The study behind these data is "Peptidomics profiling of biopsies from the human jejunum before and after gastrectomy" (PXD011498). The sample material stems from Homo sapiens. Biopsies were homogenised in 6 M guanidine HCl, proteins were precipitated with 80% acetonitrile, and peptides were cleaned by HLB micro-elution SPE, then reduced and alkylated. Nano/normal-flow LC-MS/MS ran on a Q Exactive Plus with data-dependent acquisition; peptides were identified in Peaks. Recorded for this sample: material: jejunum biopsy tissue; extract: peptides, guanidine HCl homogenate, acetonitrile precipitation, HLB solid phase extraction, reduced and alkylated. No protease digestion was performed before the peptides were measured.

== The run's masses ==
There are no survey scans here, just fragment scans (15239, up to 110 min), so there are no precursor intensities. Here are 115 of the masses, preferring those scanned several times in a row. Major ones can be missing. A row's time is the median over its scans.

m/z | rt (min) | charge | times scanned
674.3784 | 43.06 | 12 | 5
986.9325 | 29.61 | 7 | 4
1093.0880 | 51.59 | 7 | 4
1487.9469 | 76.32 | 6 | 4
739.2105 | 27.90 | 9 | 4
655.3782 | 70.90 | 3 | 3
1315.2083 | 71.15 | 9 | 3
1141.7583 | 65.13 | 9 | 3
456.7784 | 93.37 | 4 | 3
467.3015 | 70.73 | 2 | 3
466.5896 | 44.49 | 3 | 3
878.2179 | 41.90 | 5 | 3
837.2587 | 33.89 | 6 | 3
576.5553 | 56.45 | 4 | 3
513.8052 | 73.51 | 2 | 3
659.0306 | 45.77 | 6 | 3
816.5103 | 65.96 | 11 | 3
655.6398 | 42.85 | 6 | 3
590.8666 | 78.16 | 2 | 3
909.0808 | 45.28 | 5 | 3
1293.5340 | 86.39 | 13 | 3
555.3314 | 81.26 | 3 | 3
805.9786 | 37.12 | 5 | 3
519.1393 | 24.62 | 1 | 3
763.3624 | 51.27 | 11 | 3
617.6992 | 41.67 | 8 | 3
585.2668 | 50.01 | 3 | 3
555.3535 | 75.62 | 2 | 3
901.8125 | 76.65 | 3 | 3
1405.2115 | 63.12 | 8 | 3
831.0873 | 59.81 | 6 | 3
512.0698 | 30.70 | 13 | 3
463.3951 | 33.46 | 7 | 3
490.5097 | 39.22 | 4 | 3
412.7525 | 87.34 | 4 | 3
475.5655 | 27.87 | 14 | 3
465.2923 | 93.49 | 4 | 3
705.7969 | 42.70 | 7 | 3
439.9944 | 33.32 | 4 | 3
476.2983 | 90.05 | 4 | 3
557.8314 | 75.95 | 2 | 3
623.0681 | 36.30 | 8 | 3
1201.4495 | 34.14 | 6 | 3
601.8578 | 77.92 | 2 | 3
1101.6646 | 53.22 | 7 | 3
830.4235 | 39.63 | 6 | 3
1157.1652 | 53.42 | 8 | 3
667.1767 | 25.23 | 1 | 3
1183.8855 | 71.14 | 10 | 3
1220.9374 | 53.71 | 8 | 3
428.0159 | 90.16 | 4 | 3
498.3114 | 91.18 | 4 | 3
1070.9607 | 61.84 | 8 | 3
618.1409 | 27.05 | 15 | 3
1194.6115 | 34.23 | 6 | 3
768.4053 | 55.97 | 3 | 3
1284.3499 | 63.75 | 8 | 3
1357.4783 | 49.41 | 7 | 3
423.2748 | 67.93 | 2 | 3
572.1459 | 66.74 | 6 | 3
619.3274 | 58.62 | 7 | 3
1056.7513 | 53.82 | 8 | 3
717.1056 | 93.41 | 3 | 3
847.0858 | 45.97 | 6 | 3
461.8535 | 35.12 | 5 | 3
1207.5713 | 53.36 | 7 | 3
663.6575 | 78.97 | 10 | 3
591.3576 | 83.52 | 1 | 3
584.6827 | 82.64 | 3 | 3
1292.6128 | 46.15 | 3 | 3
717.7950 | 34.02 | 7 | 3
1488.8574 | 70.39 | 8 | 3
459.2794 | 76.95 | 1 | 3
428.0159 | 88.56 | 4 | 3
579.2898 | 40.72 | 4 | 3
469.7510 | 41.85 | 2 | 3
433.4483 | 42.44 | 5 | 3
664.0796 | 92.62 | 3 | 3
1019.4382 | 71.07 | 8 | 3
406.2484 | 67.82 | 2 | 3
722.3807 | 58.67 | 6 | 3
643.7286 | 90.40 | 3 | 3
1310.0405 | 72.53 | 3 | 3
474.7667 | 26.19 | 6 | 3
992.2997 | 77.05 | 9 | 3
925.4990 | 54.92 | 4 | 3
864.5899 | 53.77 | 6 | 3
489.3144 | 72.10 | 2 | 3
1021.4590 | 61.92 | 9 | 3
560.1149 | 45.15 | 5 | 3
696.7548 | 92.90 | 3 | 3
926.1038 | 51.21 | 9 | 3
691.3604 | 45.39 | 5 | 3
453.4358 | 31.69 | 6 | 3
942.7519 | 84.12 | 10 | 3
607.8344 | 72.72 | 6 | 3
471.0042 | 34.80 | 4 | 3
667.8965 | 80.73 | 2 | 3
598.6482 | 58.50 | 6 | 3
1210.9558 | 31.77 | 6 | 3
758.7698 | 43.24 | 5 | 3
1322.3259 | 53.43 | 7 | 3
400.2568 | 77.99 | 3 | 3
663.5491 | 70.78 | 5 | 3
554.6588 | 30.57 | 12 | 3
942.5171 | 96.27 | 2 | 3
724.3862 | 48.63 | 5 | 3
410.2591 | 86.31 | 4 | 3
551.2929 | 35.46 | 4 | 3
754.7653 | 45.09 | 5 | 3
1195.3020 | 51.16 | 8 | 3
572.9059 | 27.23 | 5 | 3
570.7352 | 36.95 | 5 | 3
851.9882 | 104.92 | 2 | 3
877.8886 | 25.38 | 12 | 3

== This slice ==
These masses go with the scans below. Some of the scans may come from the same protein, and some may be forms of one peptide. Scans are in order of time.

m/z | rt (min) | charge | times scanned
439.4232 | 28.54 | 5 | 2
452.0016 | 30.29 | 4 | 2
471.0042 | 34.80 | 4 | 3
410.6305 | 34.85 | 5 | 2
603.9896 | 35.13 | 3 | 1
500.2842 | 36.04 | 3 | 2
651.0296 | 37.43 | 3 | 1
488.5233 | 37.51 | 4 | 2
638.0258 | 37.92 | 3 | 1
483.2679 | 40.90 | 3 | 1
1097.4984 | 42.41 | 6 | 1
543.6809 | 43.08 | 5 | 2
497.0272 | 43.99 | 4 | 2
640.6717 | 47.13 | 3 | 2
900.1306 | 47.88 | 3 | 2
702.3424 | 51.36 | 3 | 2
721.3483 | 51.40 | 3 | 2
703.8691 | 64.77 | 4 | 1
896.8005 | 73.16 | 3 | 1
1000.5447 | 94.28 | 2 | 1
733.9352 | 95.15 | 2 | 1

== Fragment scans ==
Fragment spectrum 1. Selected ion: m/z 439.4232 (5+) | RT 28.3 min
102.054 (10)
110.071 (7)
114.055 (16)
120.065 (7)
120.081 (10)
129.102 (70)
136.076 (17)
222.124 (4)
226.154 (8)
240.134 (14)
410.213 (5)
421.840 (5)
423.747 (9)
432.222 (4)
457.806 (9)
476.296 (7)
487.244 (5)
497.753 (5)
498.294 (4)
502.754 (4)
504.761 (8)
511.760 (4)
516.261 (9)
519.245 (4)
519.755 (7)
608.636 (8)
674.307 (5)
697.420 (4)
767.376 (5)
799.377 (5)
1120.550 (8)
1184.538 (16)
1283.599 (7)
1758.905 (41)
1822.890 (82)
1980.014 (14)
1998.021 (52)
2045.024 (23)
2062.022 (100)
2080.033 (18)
Fragment matches: 102.054 y1-H2O | 110.071 Imm-H | 114.055 b1 | 120.065 y1 | 120.081 Imm-F | 136.076 Imm-Y | 226.154 internal KP | 423.747 b7++ | 476.296 internal PKLH | 487.244 y9-CH4SO++ | 519.245 y9++ | 674.307 y11++ | 767.376 y13-CH4SO++ | 799.377 y13++ | 1120.550 y10-CH4SO | 1184.538 y10 | 1758.905 y15-CH4SO | 1822.890 y15 | 2062.022 y17-H2O | 2080.033 y17
Candidates:
1. [+42.0106]-AEKPKLHYFNARGRM[+15.9949]EST (90%)

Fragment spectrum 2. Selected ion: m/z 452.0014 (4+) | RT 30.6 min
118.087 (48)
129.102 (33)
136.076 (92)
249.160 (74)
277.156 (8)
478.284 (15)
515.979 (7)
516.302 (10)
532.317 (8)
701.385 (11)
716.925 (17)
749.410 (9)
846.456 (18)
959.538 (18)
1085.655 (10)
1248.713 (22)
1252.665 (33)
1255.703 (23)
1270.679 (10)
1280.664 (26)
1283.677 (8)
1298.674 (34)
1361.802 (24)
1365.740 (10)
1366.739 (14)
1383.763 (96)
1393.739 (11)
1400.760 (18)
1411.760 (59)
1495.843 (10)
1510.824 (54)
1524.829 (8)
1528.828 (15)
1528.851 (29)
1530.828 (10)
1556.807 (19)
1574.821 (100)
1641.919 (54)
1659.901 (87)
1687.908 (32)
Fragment matches: 118.087 y1 | 136.076 Imm-Y | 249.160 a2 | 277.156 b2 | 749.410 y7 | 846.456 y8 | 959.538 b8 | 1255.703 y12-NH3 | 1383.763 y13-NH3 | 1400.760 y13 | 1510.824 y14-H2O | 1528.828 y14 | 1556.807 b14-H2O | 1574.821 b14 | 1641.919 y15 | 1659.901 a15 | 1687.908 b15
Candidates:
1. YIQQARKAPSGRMSIV (90%)

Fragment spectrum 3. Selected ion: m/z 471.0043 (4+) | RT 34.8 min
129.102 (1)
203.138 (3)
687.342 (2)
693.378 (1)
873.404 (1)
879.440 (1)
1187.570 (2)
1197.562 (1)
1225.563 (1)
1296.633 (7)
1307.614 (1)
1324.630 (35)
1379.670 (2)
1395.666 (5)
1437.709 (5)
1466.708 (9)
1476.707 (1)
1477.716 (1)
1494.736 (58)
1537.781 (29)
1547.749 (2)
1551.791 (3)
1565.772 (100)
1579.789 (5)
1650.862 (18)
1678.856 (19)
Fragment matches: 203.138 y2 | 687.342 b6 | 873.404 b8 | 1187.570 b11 | 1296.633 a12 | 1307.614 b12-NH3 | 1324.630 b12 | 1437.709 b13 | 1477.716 b14-NH3 | 1494.736 b14 | 1537.781 a15 | 1547.749 b15-H2O | 1565.772 b15 | 1650.862 a16 | 1678.856 b16
Candidates:
1. VSQRTDGESRAHLGALLA (90%)

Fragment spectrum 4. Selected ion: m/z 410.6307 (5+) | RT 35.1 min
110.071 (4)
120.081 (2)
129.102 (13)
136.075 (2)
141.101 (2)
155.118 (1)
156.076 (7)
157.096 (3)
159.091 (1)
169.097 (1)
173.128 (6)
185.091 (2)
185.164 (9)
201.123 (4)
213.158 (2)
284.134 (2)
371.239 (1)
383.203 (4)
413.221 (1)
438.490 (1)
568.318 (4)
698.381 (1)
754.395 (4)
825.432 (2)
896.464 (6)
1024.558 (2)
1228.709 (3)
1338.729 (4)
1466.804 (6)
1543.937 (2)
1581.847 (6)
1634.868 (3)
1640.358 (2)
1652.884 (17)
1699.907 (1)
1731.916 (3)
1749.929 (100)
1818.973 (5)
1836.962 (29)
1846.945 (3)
Fragment matches: 110.071 Imm-H | 129.102 internal VG-CO | 141.101 internal PA-CO | 156.076 y1 | 157.096 internal VG | 159.091 Imm-W | 169.097 internal PA | 173.128 internal LS-CO | 185.091 internal SP | 185.164 a2 | 201.123 internal LS | 213.158 b2 | 284.134 y3 | 383.203 y4 | 413.221 y8++ | 568.318 y6 | 754.395 y7 | 825.432 y8 | 896.464 y9 | 1024.558 y10 | 1338.729 y13 | 1466.804 y14 | 1581.847 y15 | 1634.868 y16-H2O | 1652.884 y16 | 1731.916 y17-H2O | 1749.929 y17 | 1818.973 y18-H2O | 1836.962 y18
Candidates:
1. VLSPADKTNVKAAWGKVGAH (99%)

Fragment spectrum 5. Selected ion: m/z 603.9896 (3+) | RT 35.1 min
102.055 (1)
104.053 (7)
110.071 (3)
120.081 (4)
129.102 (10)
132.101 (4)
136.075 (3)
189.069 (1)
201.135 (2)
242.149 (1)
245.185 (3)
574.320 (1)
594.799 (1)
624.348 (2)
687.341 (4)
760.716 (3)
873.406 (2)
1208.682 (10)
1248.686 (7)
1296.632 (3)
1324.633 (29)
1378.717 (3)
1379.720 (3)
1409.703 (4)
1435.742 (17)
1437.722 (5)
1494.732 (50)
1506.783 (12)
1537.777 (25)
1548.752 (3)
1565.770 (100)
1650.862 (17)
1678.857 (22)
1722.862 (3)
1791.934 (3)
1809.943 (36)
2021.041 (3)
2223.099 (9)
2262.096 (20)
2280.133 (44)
Against scan 3, the neutral mass is about 71.04 Da lighter. Recurring here: that scan's b6, b8, b12, b13, b14, b15 and b16. Moved by the same mass: that scan's y2 to 132.101 (y1 here).
Fragment matches: 102.055 Imm-E | 110.071 Imm-H | 132.101 y1 | 242.149 internal LGA | 245.185 y2 | 687.341 b6 | 873.406 b8 | 1296.632 a12 | 1324.633 b12 | 1437.722 b13 | 1494.732 b14 | 1537.777 a15 | 1548.752 b15-NH3 | 1565.770 b15 | 1650.862 a16 | 1678.857 b16 | 1809.943 precursor
Candidates:
1. VSQRTDGESRAHLGALL (90%)

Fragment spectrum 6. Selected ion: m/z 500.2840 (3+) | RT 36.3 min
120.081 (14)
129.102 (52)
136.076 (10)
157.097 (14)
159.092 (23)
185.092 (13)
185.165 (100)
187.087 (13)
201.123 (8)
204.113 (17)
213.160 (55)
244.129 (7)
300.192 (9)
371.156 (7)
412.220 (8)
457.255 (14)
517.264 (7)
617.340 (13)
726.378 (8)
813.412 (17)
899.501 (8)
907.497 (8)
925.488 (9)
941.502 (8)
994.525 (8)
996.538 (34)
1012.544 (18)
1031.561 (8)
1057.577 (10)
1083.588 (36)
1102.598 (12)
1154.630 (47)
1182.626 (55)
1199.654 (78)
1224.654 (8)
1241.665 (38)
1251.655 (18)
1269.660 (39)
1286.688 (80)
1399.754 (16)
Relative to scan 4, the neutral mass is about 550.29 Da lighter. Shared peaks include scan 4's b2. Moved by the same mass: scan 4's y7 to 204.113 (y1 here), y15 to 1031.561 (y9 here), y16 to 1102.598 (y10 here), y17 to 1199.654 (y11 here), y18 to 1286.688 (y12 here).
Fragment matches: 157.097 internal SP-CO | 159.092 Imm-W | 185.092 internal SP | 185.165 a2 | 201.123 internal LS | 204.113 y1 | 213.160 b2 | 244.129 internal DK | 300.192 b3 | 371.156 internal SPAD | 412.220 internal PADK | 457.255 y4-NH3 | 1031.561 y9 | 1102.598 y10 | 1182.626 y11-NH3 | 1199.654 y11 | 1269.660 y12-NH3 | 1286.688 y12
Candidates:
1. VLSPADKTNVKAAW-[-0.9840] (90%)

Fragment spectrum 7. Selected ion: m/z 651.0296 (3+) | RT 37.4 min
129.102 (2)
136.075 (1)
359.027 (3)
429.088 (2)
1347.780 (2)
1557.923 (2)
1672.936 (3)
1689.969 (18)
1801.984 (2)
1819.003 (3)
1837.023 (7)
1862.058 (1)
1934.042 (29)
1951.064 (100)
Fragment matches: 1347.780 b11-NH3 | 1557.923 b13-NH3 | 1672.936 b14-NH3 | 1689.969 b14 | 1801.984 b15-NH3 | 1819.003 b15 | 1951.064 precursor
Candidates:
1. VARLIRQEERLPIDEN (60%)

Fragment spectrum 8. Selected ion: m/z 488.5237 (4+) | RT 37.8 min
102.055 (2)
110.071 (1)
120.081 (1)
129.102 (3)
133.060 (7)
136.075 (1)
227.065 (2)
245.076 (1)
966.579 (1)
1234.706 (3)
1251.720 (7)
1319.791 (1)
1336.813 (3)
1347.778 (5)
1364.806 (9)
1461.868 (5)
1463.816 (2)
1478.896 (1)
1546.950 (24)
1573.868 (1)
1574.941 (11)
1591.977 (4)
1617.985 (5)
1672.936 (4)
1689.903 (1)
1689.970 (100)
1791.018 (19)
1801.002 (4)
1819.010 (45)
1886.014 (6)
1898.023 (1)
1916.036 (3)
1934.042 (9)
Fragment matches: 102.055 Imm-E | 133.060 y1 | 245.076 y2-NH3 | 966.579 b8 | 1234.706 b10-NH3 | 1251.720 b10 | 1336.813 a11 | 1347.778 b11-NH3 | 1364.806 b11 | 1461.868 b12 | 1546.950 a13 | 1574.941 b13 | 1672.936 b14-NH3 | 1689.970 b14 | 1791.018 a15 | 1801.002 b15-H2O | 1819.010 b15
Candidates:
1. VARLIRQEERLPIDEN (90%)

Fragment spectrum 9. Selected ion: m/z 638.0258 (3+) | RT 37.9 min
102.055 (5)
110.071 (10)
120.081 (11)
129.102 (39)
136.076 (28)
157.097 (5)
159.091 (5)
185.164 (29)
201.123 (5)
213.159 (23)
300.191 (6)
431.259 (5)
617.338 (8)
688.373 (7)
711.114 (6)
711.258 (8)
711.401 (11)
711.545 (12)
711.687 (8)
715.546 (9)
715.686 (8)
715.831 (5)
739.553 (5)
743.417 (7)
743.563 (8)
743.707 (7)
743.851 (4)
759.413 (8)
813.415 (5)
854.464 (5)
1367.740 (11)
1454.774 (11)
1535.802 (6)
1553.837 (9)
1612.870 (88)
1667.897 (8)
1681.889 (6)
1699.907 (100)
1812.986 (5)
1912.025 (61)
Compared with scan 4, the neutral mass is about 137.06 Da lighter. Shared peaks include that scan's b2. Shifted by that mass: scan 4's y6 to 431.259 (y5 here), y7 to 617.338 (y6 here), y8 to 688.373 (y7 here), y9 to 759.413 (y8 here), y17 to 1612.870 (y16 here).
Fragment matches: 129.102 internal VG-CO | 157.097 internal VG | 159.091 Imm-W | 185.164 a2 | 201.123 internal LS | 213.159 b2 | 300.191 b3 | 431.259 y5 | 617.338 y6 | 688.373 y7 | 711.401 b7 | 759.413 y8 | 1612.870 y16 | 1681.889 y17-H2O | 1699.907 y17 | 1812.986 y18
Candidates:
1. VLSPADKTNVKAAWGKVGA (90%)

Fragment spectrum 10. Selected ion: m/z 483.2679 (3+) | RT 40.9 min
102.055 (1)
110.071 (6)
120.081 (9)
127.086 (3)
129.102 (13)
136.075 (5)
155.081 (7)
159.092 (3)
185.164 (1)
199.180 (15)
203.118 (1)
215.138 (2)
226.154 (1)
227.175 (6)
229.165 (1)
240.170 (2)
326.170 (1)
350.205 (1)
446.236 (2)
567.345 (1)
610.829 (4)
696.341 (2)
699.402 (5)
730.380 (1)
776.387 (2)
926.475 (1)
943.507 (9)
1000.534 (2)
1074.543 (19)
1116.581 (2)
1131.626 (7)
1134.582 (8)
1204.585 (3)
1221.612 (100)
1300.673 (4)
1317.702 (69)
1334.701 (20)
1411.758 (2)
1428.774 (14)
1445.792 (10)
Fragment matches: 120.081 Imm-F | 199.180 a2 | 227.175 b2 | 446.236 y4 | 730.380 y7 | 926.475 y9-NH3 | 943.507 y9 | 1074.543 y10 | 1204.585 y11-NH3 | 1221.612 y11 | 1334.701 y12
Candidates:
1. LLFMGRVANPSRS (99%)

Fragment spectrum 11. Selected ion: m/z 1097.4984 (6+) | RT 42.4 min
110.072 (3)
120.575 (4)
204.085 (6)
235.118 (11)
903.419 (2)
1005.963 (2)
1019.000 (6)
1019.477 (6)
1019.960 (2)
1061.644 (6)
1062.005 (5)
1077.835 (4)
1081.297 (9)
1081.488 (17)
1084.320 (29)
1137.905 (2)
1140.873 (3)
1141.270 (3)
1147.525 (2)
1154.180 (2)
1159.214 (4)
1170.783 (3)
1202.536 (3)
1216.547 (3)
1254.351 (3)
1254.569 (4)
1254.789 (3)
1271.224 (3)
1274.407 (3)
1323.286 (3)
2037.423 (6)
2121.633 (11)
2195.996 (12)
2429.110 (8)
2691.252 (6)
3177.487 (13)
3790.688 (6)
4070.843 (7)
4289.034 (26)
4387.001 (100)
Fragment matches: no ion series assigned
Candidates: no confident match

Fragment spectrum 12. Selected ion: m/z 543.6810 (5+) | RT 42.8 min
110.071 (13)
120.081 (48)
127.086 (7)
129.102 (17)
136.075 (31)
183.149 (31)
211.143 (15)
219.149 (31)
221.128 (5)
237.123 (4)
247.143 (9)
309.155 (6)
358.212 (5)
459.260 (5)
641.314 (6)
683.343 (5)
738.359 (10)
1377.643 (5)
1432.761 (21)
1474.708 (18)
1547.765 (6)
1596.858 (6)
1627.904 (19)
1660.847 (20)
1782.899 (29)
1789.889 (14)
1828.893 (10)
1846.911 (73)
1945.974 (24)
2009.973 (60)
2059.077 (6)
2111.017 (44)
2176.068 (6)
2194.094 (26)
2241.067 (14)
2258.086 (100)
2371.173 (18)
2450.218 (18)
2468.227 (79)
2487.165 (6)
Fragment matches: 120.081 Imm-F | 136.075 Imm-Y | 183.149 internal PI-CO | 211.143 internal PI | 219.149 a2 | 247.143 b2 | 358.212 internal PIF | 459.260 internal PIFT | 1547.765 y12 | 1596.858 y13-CH4SO | 1660.847 y13 | 1789.889 y14 | 1828.893 y15-H2O | 1846.911 y15 | 1945.974 y16-CH4SO | 2009.973 y16 | 2111.017 y17 | 2194.094 y18-CH4SO | 2241.067 y18-NH3 | 2258.086 y18 | 2371.173 y19 | 2450.218 y20-H2O | 2468.227 y20
Candidates:
1. FVPIFTYGELQRM[+15.9949]QEKERNKGQ (90%)

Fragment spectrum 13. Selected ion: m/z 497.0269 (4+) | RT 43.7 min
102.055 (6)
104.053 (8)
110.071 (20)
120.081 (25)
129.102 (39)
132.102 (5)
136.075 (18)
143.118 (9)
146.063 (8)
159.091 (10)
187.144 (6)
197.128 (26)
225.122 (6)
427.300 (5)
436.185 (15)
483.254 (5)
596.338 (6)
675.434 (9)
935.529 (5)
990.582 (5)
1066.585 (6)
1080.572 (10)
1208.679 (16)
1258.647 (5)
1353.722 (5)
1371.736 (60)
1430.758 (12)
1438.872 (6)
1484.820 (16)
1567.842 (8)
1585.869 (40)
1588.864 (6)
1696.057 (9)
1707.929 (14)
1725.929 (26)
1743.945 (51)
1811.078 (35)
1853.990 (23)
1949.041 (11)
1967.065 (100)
Fragment matches: 102.055 Imm-E | 104.053 Imm-M | 120.081 Imm-F | 132.102 y1 | 136.075 Imm-Y | 225.122 b2-NH3 | 483.254 b5-H2O | 596.338 b6-H2O | 675.434 y5 | 1080.572 y8 | 1208.679 y9 | 1353.722 y10-H2O | 1371.736 y10 | 1484.820 y11 | 1567.842 y12-H2O | 1585.869 y12 | 1725.929 y14-H2O | 1743.945 y14 | 1853.990 b15
Candidates:
1. QLGTTIYKEFEKRKML (99%)

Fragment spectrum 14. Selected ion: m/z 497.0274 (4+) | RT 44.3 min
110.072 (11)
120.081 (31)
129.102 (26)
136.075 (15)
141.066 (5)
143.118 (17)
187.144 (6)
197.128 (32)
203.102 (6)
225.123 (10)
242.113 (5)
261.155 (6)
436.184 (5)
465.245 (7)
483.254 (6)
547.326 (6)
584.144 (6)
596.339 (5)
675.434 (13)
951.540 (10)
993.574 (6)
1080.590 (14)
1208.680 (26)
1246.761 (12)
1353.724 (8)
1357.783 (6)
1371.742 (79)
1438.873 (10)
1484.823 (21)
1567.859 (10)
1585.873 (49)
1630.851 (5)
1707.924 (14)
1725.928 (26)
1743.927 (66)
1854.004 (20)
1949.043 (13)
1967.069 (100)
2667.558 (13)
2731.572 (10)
The same precursor as scan 13. Recurring here: that scan's b15, y5, y8, y9, y10, y11, y12 and y14.
Fragment matches: 120.081 Imm-F | 136.075 Imm-Y | 203.102 internal TT | 225.123 b2-NH3 | 483.254 b5-H2O | 596.339 b6-H2O | 675.434 y5 | 951.540 y7 | 1080.590 y8 | 1208.680 y9 | 1353.724 y10-H2O | 1371.742 y10 | 1484.823 y11 | 1567.859 y12-H2O | 1585.873 y12 | 1725.928 y14-H2O | 1743.927 y14 | 1854.004 b15
Candidates:
1. QLGTTIYKEFEKRKML (99%)

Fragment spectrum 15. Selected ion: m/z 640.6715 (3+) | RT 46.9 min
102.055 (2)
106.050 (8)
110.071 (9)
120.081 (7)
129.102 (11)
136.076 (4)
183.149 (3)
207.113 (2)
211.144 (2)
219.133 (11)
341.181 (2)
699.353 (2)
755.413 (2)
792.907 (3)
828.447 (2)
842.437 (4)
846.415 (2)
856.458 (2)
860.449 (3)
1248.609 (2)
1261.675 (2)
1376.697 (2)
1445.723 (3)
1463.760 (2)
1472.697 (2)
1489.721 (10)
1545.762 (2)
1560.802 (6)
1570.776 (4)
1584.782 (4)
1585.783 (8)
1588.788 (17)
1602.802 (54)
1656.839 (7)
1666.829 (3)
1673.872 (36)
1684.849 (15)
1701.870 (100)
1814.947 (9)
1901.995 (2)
Fragment matches: 106.050 y1 | 120.081 Imm-F | 183.149 a2 | 211.144 b2 | 219.133 y2 | 341.181 internal PDK | 699.353 b6 | 792.907 b14-H2O++ | 842.437 y8-H2O | 846.415 b7 | 860.449 y8 | 1545.762 b13 | 1584.782 b14-H2O | 1585.783 b14-NH3 | 1602.802 b14 | 1673.872 a15 | 1684.849 b15-NH3 | 1701.870 b15 | 1814.947 b16
Candidates:
1. LPDKNMFTINRNTGVIS (99%)

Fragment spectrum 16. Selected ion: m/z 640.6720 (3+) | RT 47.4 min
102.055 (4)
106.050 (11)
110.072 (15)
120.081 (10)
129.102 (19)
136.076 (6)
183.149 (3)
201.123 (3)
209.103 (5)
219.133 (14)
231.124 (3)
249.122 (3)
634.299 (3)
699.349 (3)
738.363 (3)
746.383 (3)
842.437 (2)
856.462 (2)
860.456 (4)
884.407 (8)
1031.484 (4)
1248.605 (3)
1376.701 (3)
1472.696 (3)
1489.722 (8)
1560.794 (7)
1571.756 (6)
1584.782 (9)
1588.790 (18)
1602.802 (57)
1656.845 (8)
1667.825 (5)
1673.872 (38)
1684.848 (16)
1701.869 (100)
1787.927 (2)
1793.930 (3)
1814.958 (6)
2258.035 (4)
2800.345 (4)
Same precursor as scan 15. Shared peaks include that scan's b6, b14, b15, b16, y1, y2 and y8.
Fragment matches: 106.050 y1 | 120.081 Imm-F | 183.149 a2 | 201.123 y2-H2O | 219.133 y2 | 249.122 internal FT | 699.349 b6 | 860.456 y8 | 1584.782 b14-H2O | 1602.802 b14 | 1673.872 a15 | 1684.848 b15-NH3 | 1701.869 b15 | 1814.958 b16
Candidates:
1. LPDKNMFTINRNTGVIS (90%)

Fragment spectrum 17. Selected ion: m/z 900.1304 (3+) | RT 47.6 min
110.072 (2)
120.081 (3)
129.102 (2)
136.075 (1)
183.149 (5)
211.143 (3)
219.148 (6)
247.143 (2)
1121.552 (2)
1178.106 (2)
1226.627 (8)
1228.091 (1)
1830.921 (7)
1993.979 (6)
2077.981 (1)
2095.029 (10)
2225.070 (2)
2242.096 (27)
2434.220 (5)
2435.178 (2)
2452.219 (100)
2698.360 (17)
Against scan 12, this peptide measures about 16.00 Da lighter. The peaks in common include scan 12's b2. Shifted by that mass: scan 12's y15 to 1830.921, y16 to 1993.979, y17 to 2095.029, y18 to 2242.096, y20 to 2452.219.
Fragment matches: 120.081 Imm-F | 136.075 Imm-Y | 183.149 internal PI-CO | 211.143 internal PI | 219.148 a2 | 247.143 b2 | 1121.552 y18++ | 1226.627 y20++ | 1830.921 y15 | 1993.979 y16 | 2095.029 y17 | 2225.070 y18-NH3 | 2242.096 y18 | 2434.220 y20-H2O | 2452.219 y20 | 2698.360 precursor
Candidates:
1. FVPIFTYGELQRMQEKERNKGQ (90%)

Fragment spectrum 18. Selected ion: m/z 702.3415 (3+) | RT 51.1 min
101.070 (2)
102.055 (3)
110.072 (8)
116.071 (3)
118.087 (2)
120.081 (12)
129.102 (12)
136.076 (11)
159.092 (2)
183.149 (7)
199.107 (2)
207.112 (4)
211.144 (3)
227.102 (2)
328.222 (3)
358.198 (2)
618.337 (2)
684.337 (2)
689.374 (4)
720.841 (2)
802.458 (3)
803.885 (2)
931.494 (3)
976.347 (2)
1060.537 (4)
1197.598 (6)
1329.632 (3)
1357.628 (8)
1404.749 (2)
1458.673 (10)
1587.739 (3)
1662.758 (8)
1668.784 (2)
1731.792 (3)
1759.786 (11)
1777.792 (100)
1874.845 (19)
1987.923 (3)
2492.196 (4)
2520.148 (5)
Fragment matches: 102.055 Imm-E | 110.072 Imm-H | 118.087 y1 | 120.081 Imm-F | 136.076 Imm-Y | 183.149 internal PI-CO | 211.144 internal PI | 328.222 y3 | 618.337 b5 | 689.374 b6 | 720.841 b12-H2O++ | 802.458 b7 | 931.494 b8 | 1060.537 b9 | 1197.598 b10 | 1329.632 a11 | 1357.628 b11 | 1458.673 b12 | 1587.739 b13-H2O | 1662.758 b14 | 1759.786 b15-H2O | 1777.792 b15 | 1874.845 b16 | 1987.923 b17
Candidates:
1. ARYNLAIEEHC[+57.0215]TFGDPIV (99%)

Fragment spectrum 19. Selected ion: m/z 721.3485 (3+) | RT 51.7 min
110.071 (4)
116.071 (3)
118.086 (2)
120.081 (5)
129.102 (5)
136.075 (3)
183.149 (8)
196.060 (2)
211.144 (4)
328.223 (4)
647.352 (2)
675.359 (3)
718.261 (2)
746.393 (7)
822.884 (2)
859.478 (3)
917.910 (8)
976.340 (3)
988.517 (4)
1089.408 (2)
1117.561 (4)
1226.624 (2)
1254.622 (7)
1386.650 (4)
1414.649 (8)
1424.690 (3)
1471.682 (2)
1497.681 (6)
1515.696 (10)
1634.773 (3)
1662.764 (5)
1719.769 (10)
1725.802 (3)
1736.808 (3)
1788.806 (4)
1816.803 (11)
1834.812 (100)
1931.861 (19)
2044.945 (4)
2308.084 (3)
Compared with scan 18, this peptide measures about 57.02 Da heavier. Recurring here: scan 18's y1 and y3. Shifted by that mass: that scan's b5 to 675.359 (b6 here), b6 to 746.393 (b7 here), b7 to 859.478 (b8 here), b8 to 988.517 (b9 here), b9 to 1117.561 (b10 here).
Fragment matches: 110.071 Imm-H | 118.086 y1 | 120.081 Imm-F | 136.075 Imm-Y | 183.149 internal PI-CO | 211.144 internal PI | 328.223 y3 | 675.359 b6 | 746.393 b7 | 822.884 b14-H2O++ | 859.478 b8 | 917.910 b16++ | 988.517 b9 | 1117.561 b10 | 1226.624 a11 | 1254.622 b11 | 1386.650 a12 | 1414.649 b12 | 1497.681 b13-H2O | 1515.696 b13 | 1634.773 a14 | 1662.764 b14 | 1719.769 b15 | 1816.803 b16-H2O | 1834.812 b16 | 1931.861 b17 | 2044.945 b18
Candidates:
1. GARYNLAIEEHC[+57.0215]TFGDPIV (99%)

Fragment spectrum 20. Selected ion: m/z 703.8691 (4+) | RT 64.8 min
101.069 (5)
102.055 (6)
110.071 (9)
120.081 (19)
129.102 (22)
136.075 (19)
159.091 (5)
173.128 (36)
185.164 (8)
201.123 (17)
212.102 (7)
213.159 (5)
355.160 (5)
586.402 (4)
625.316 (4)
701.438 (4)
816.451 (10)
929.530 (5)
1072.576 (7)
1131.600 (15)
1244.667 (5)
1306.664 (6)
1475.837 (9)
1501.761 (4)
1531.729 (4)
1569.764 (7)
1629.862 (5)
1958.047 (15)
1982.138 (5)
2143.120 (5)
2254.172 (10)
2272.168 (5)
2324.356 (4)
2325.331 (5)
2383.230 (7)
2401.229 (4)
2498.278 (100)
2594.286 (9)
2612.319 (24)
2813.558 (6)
Fragment matches: 101.069 Imm-Q | 102.055 Imm-E | 159.091 Imm-W | 173.128 a2 | 201.123 b2 | 212.102 internal NP | 355.160 internal PEQ | 586.402 y5 | 701.438 y6 | 816.451 y7 | 929.530 y8 | 1072.576 y18++ | 1131.600 y10 | 1244.667 y11 | 1306.664 y22++ | 1501.761 y13 | 1629.862 y14 | 1958.047 y17 | 2254.172 y19-H2O | 2272.168 y19 | 2383.230 y20-H2O | 2401.229 y20 | 2498.278 y21 | 2594.286 y22-H2O | 2612.319 y22
Candidates:
1. SLNPEQWSQLKEQISDIDDAVRKL (99%)

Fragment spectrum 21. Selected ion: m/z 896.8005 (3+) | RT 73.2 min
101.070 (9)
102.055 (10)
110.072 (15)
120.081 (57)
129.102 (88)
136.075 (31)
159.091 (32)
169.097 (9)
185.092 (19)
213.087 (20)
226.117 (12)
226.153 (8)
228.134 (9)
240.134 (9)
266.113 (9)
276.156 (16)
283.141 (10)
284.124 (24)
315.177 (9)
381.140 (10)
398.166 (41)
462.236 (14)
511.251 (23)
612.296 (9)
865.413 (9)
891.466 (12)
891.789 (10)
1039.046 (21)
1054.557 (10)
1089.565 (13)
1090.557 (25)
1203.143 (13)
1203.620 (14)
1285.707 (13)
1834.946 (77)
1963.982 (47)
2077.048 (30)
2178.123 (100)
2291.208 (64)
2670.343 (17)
Fragment matches: 101.070 Imm-Q | 102.055 Imm-E | 120.081 Imm-F | 159.091 Imm-W | 169.097 internal PA | 185.092 a2 | 213.087 b2 | 228.134 internal NI | 266.113 b3-H2O | 276.156 y2 | 283.141 internal PAN | 284.124 b3 | 381.140 b4-NH3 | 398.166 b4 | 462.236 y3 | 511.251 b5 | 612.296 b6 | 1039.046 y17++ | 1089.565 y18++ | 1090.557 y9-NH3 | 1203.143 y20++ | 1834.946 y15 | 1963.982 y16 | 2178.123 y18 | 2291.208 y19
Candidates:
1. DPANITLEPMEIRTFLASVQWKE (90%)

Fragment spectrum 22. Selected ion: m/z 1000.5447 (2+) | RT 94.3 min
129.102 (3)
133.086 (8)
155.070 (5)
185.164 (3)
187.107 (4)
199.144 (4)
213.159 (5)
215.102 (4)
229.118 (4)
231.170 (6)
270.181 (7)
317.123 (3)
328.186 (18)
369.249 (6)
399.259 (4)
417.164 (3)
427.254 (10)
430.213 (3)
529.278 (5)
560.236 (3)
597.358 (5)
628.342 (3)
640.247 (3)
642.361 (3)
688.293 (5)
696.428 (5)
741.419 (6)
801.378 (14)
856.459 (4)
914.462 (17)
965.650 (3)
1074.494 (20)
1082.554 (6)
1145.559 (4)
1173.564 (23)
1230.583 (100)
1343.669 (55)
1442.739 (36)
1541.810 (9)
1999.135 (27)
Fragment matches: 187.107 internal DV-CO | 199.144 internal VV | 213.159 y2-H2O | 215.102 internal DV | 229.118 internal LD | 231.170 y2 | 270.181 internal VGL | 328.186 y3-H2O | 369.249 internal VGLV | 427.254 internal VVLD | 430.213 internal LC[+57.0215]VG | 560.236 b4 | 688.293 b5 | 801.378 b6 | 914.462 b7 | 1074.494 b8 | 1173.564 b9 | 1230.583 b10 | 1343.669 b11 | 1442.739 b12 | 1541.810 b13
Candidates:
1. [+42.0106]-MEEKQILC[+57.0215]VGLVVLDVI (99%)

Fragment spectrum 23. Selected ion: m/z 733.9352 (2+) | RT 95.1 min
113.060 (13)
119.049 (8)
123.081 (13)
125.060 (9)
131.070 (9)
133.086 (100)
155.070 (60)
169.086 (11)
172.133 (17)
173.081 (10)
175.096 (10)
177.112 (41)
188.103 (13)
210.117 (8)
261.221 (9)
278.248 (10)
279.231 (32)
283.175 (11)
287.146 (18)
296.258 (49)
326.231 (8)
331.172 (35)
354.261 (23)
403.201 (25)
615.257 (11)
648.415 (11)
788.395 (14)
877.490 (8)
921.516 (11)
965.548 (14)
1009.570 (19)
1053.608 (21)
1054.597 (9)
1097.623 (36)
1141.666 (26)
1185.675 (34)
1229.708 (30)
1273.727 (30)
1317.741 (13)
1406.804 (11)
Fragment matches: no ion series assigned
Candidates: no confident match

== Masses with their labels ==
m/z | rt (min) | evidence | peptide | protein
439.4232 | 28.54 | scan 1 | [+42.0106]-AEKPKLHYFNARGRM[+15.9949]EST | GSTA1
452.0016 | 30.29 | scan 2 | YIQQARKAPSGRMSIV | CCK
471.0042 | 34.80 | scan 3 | VSQRTDGESRAHLGALLA | CCK
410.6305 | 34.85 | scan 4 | VLSPADKTNVKAAWGKVGAH | HBA1 (or a close relative)
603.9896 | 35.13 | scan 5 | VSQRTDGESRAHLGALL | CCK
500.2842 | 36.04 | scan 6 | VLSPADKTNVKAAW-[-0.9840] | HBA1 (or a close relative)
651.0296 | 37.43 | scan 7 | VARLIRQEERLPIDEN (uncertain) | MME, if the peptide is right
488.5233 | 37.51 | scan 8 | VARLIRQEERLPIDEN | MME
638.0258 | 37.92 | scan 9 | VLSPADKTNVKAAWGKVGA | HBA1 (or a close relative)
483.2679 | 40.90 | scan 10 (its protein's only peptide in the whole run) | LLFMGRVANPSRS | SERPIND1 (rests on one peptide)
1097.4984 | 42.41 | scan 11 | unknown | -
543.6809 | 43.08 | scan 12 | FVPIFTYGELQRM[+15.9949]QEKERNKGQ | MLN
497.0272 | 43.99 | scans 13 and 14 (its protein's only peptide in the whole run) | QLGTTIYKEFEKRKML | SUCLG1 (rests on one peptide)
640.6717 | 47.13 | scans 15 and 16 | LPDKNMFTINRNTGVIS | CDH1
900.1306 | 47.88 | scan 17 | FVPIFTYGELQRMQEKERNKGQ | MLN
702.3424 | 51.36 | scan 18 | ARYNLAIEEHC[+57.0215]TFGDPIV | CTSZ
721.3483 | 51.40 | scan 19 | GARYNLAIEEHC[+57.0215]TFGDPIV | CTSZ
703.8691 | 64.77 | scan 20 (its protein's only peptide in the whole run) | SLNPEQWSQLKEQISDIDDAVRKL | SUB1 (rests on one peptide)
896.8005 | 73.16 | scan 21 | DPANITLEPMEIRTFLASVQWKE | MAN2B1
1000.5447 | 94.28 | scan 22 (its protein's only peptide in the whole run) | [+42.0106]-MEEKQILC[+57.0215]VGLVVLDVI | KHK (rests on one peptide)
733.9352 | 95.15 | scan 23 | unknown | -

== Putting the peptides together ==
- Scans 2, 3 and 5: 3 peptides of Cholecystokinin (CCK, P06307). These scans cover residues 46-63 and 65-80 of its 115 residues.
- Scans 4, 6 and 9: 3 peptides of Hemoglobin subunit alpha (HBA1, P69905). These scans cover residues 2-21 of its 142 residues.
- Scans 18 and 19: 2 peptides of Cathepsin Z (CTSZ, Q9UBR2). These scans cover residues 285-303 of its 303 residues.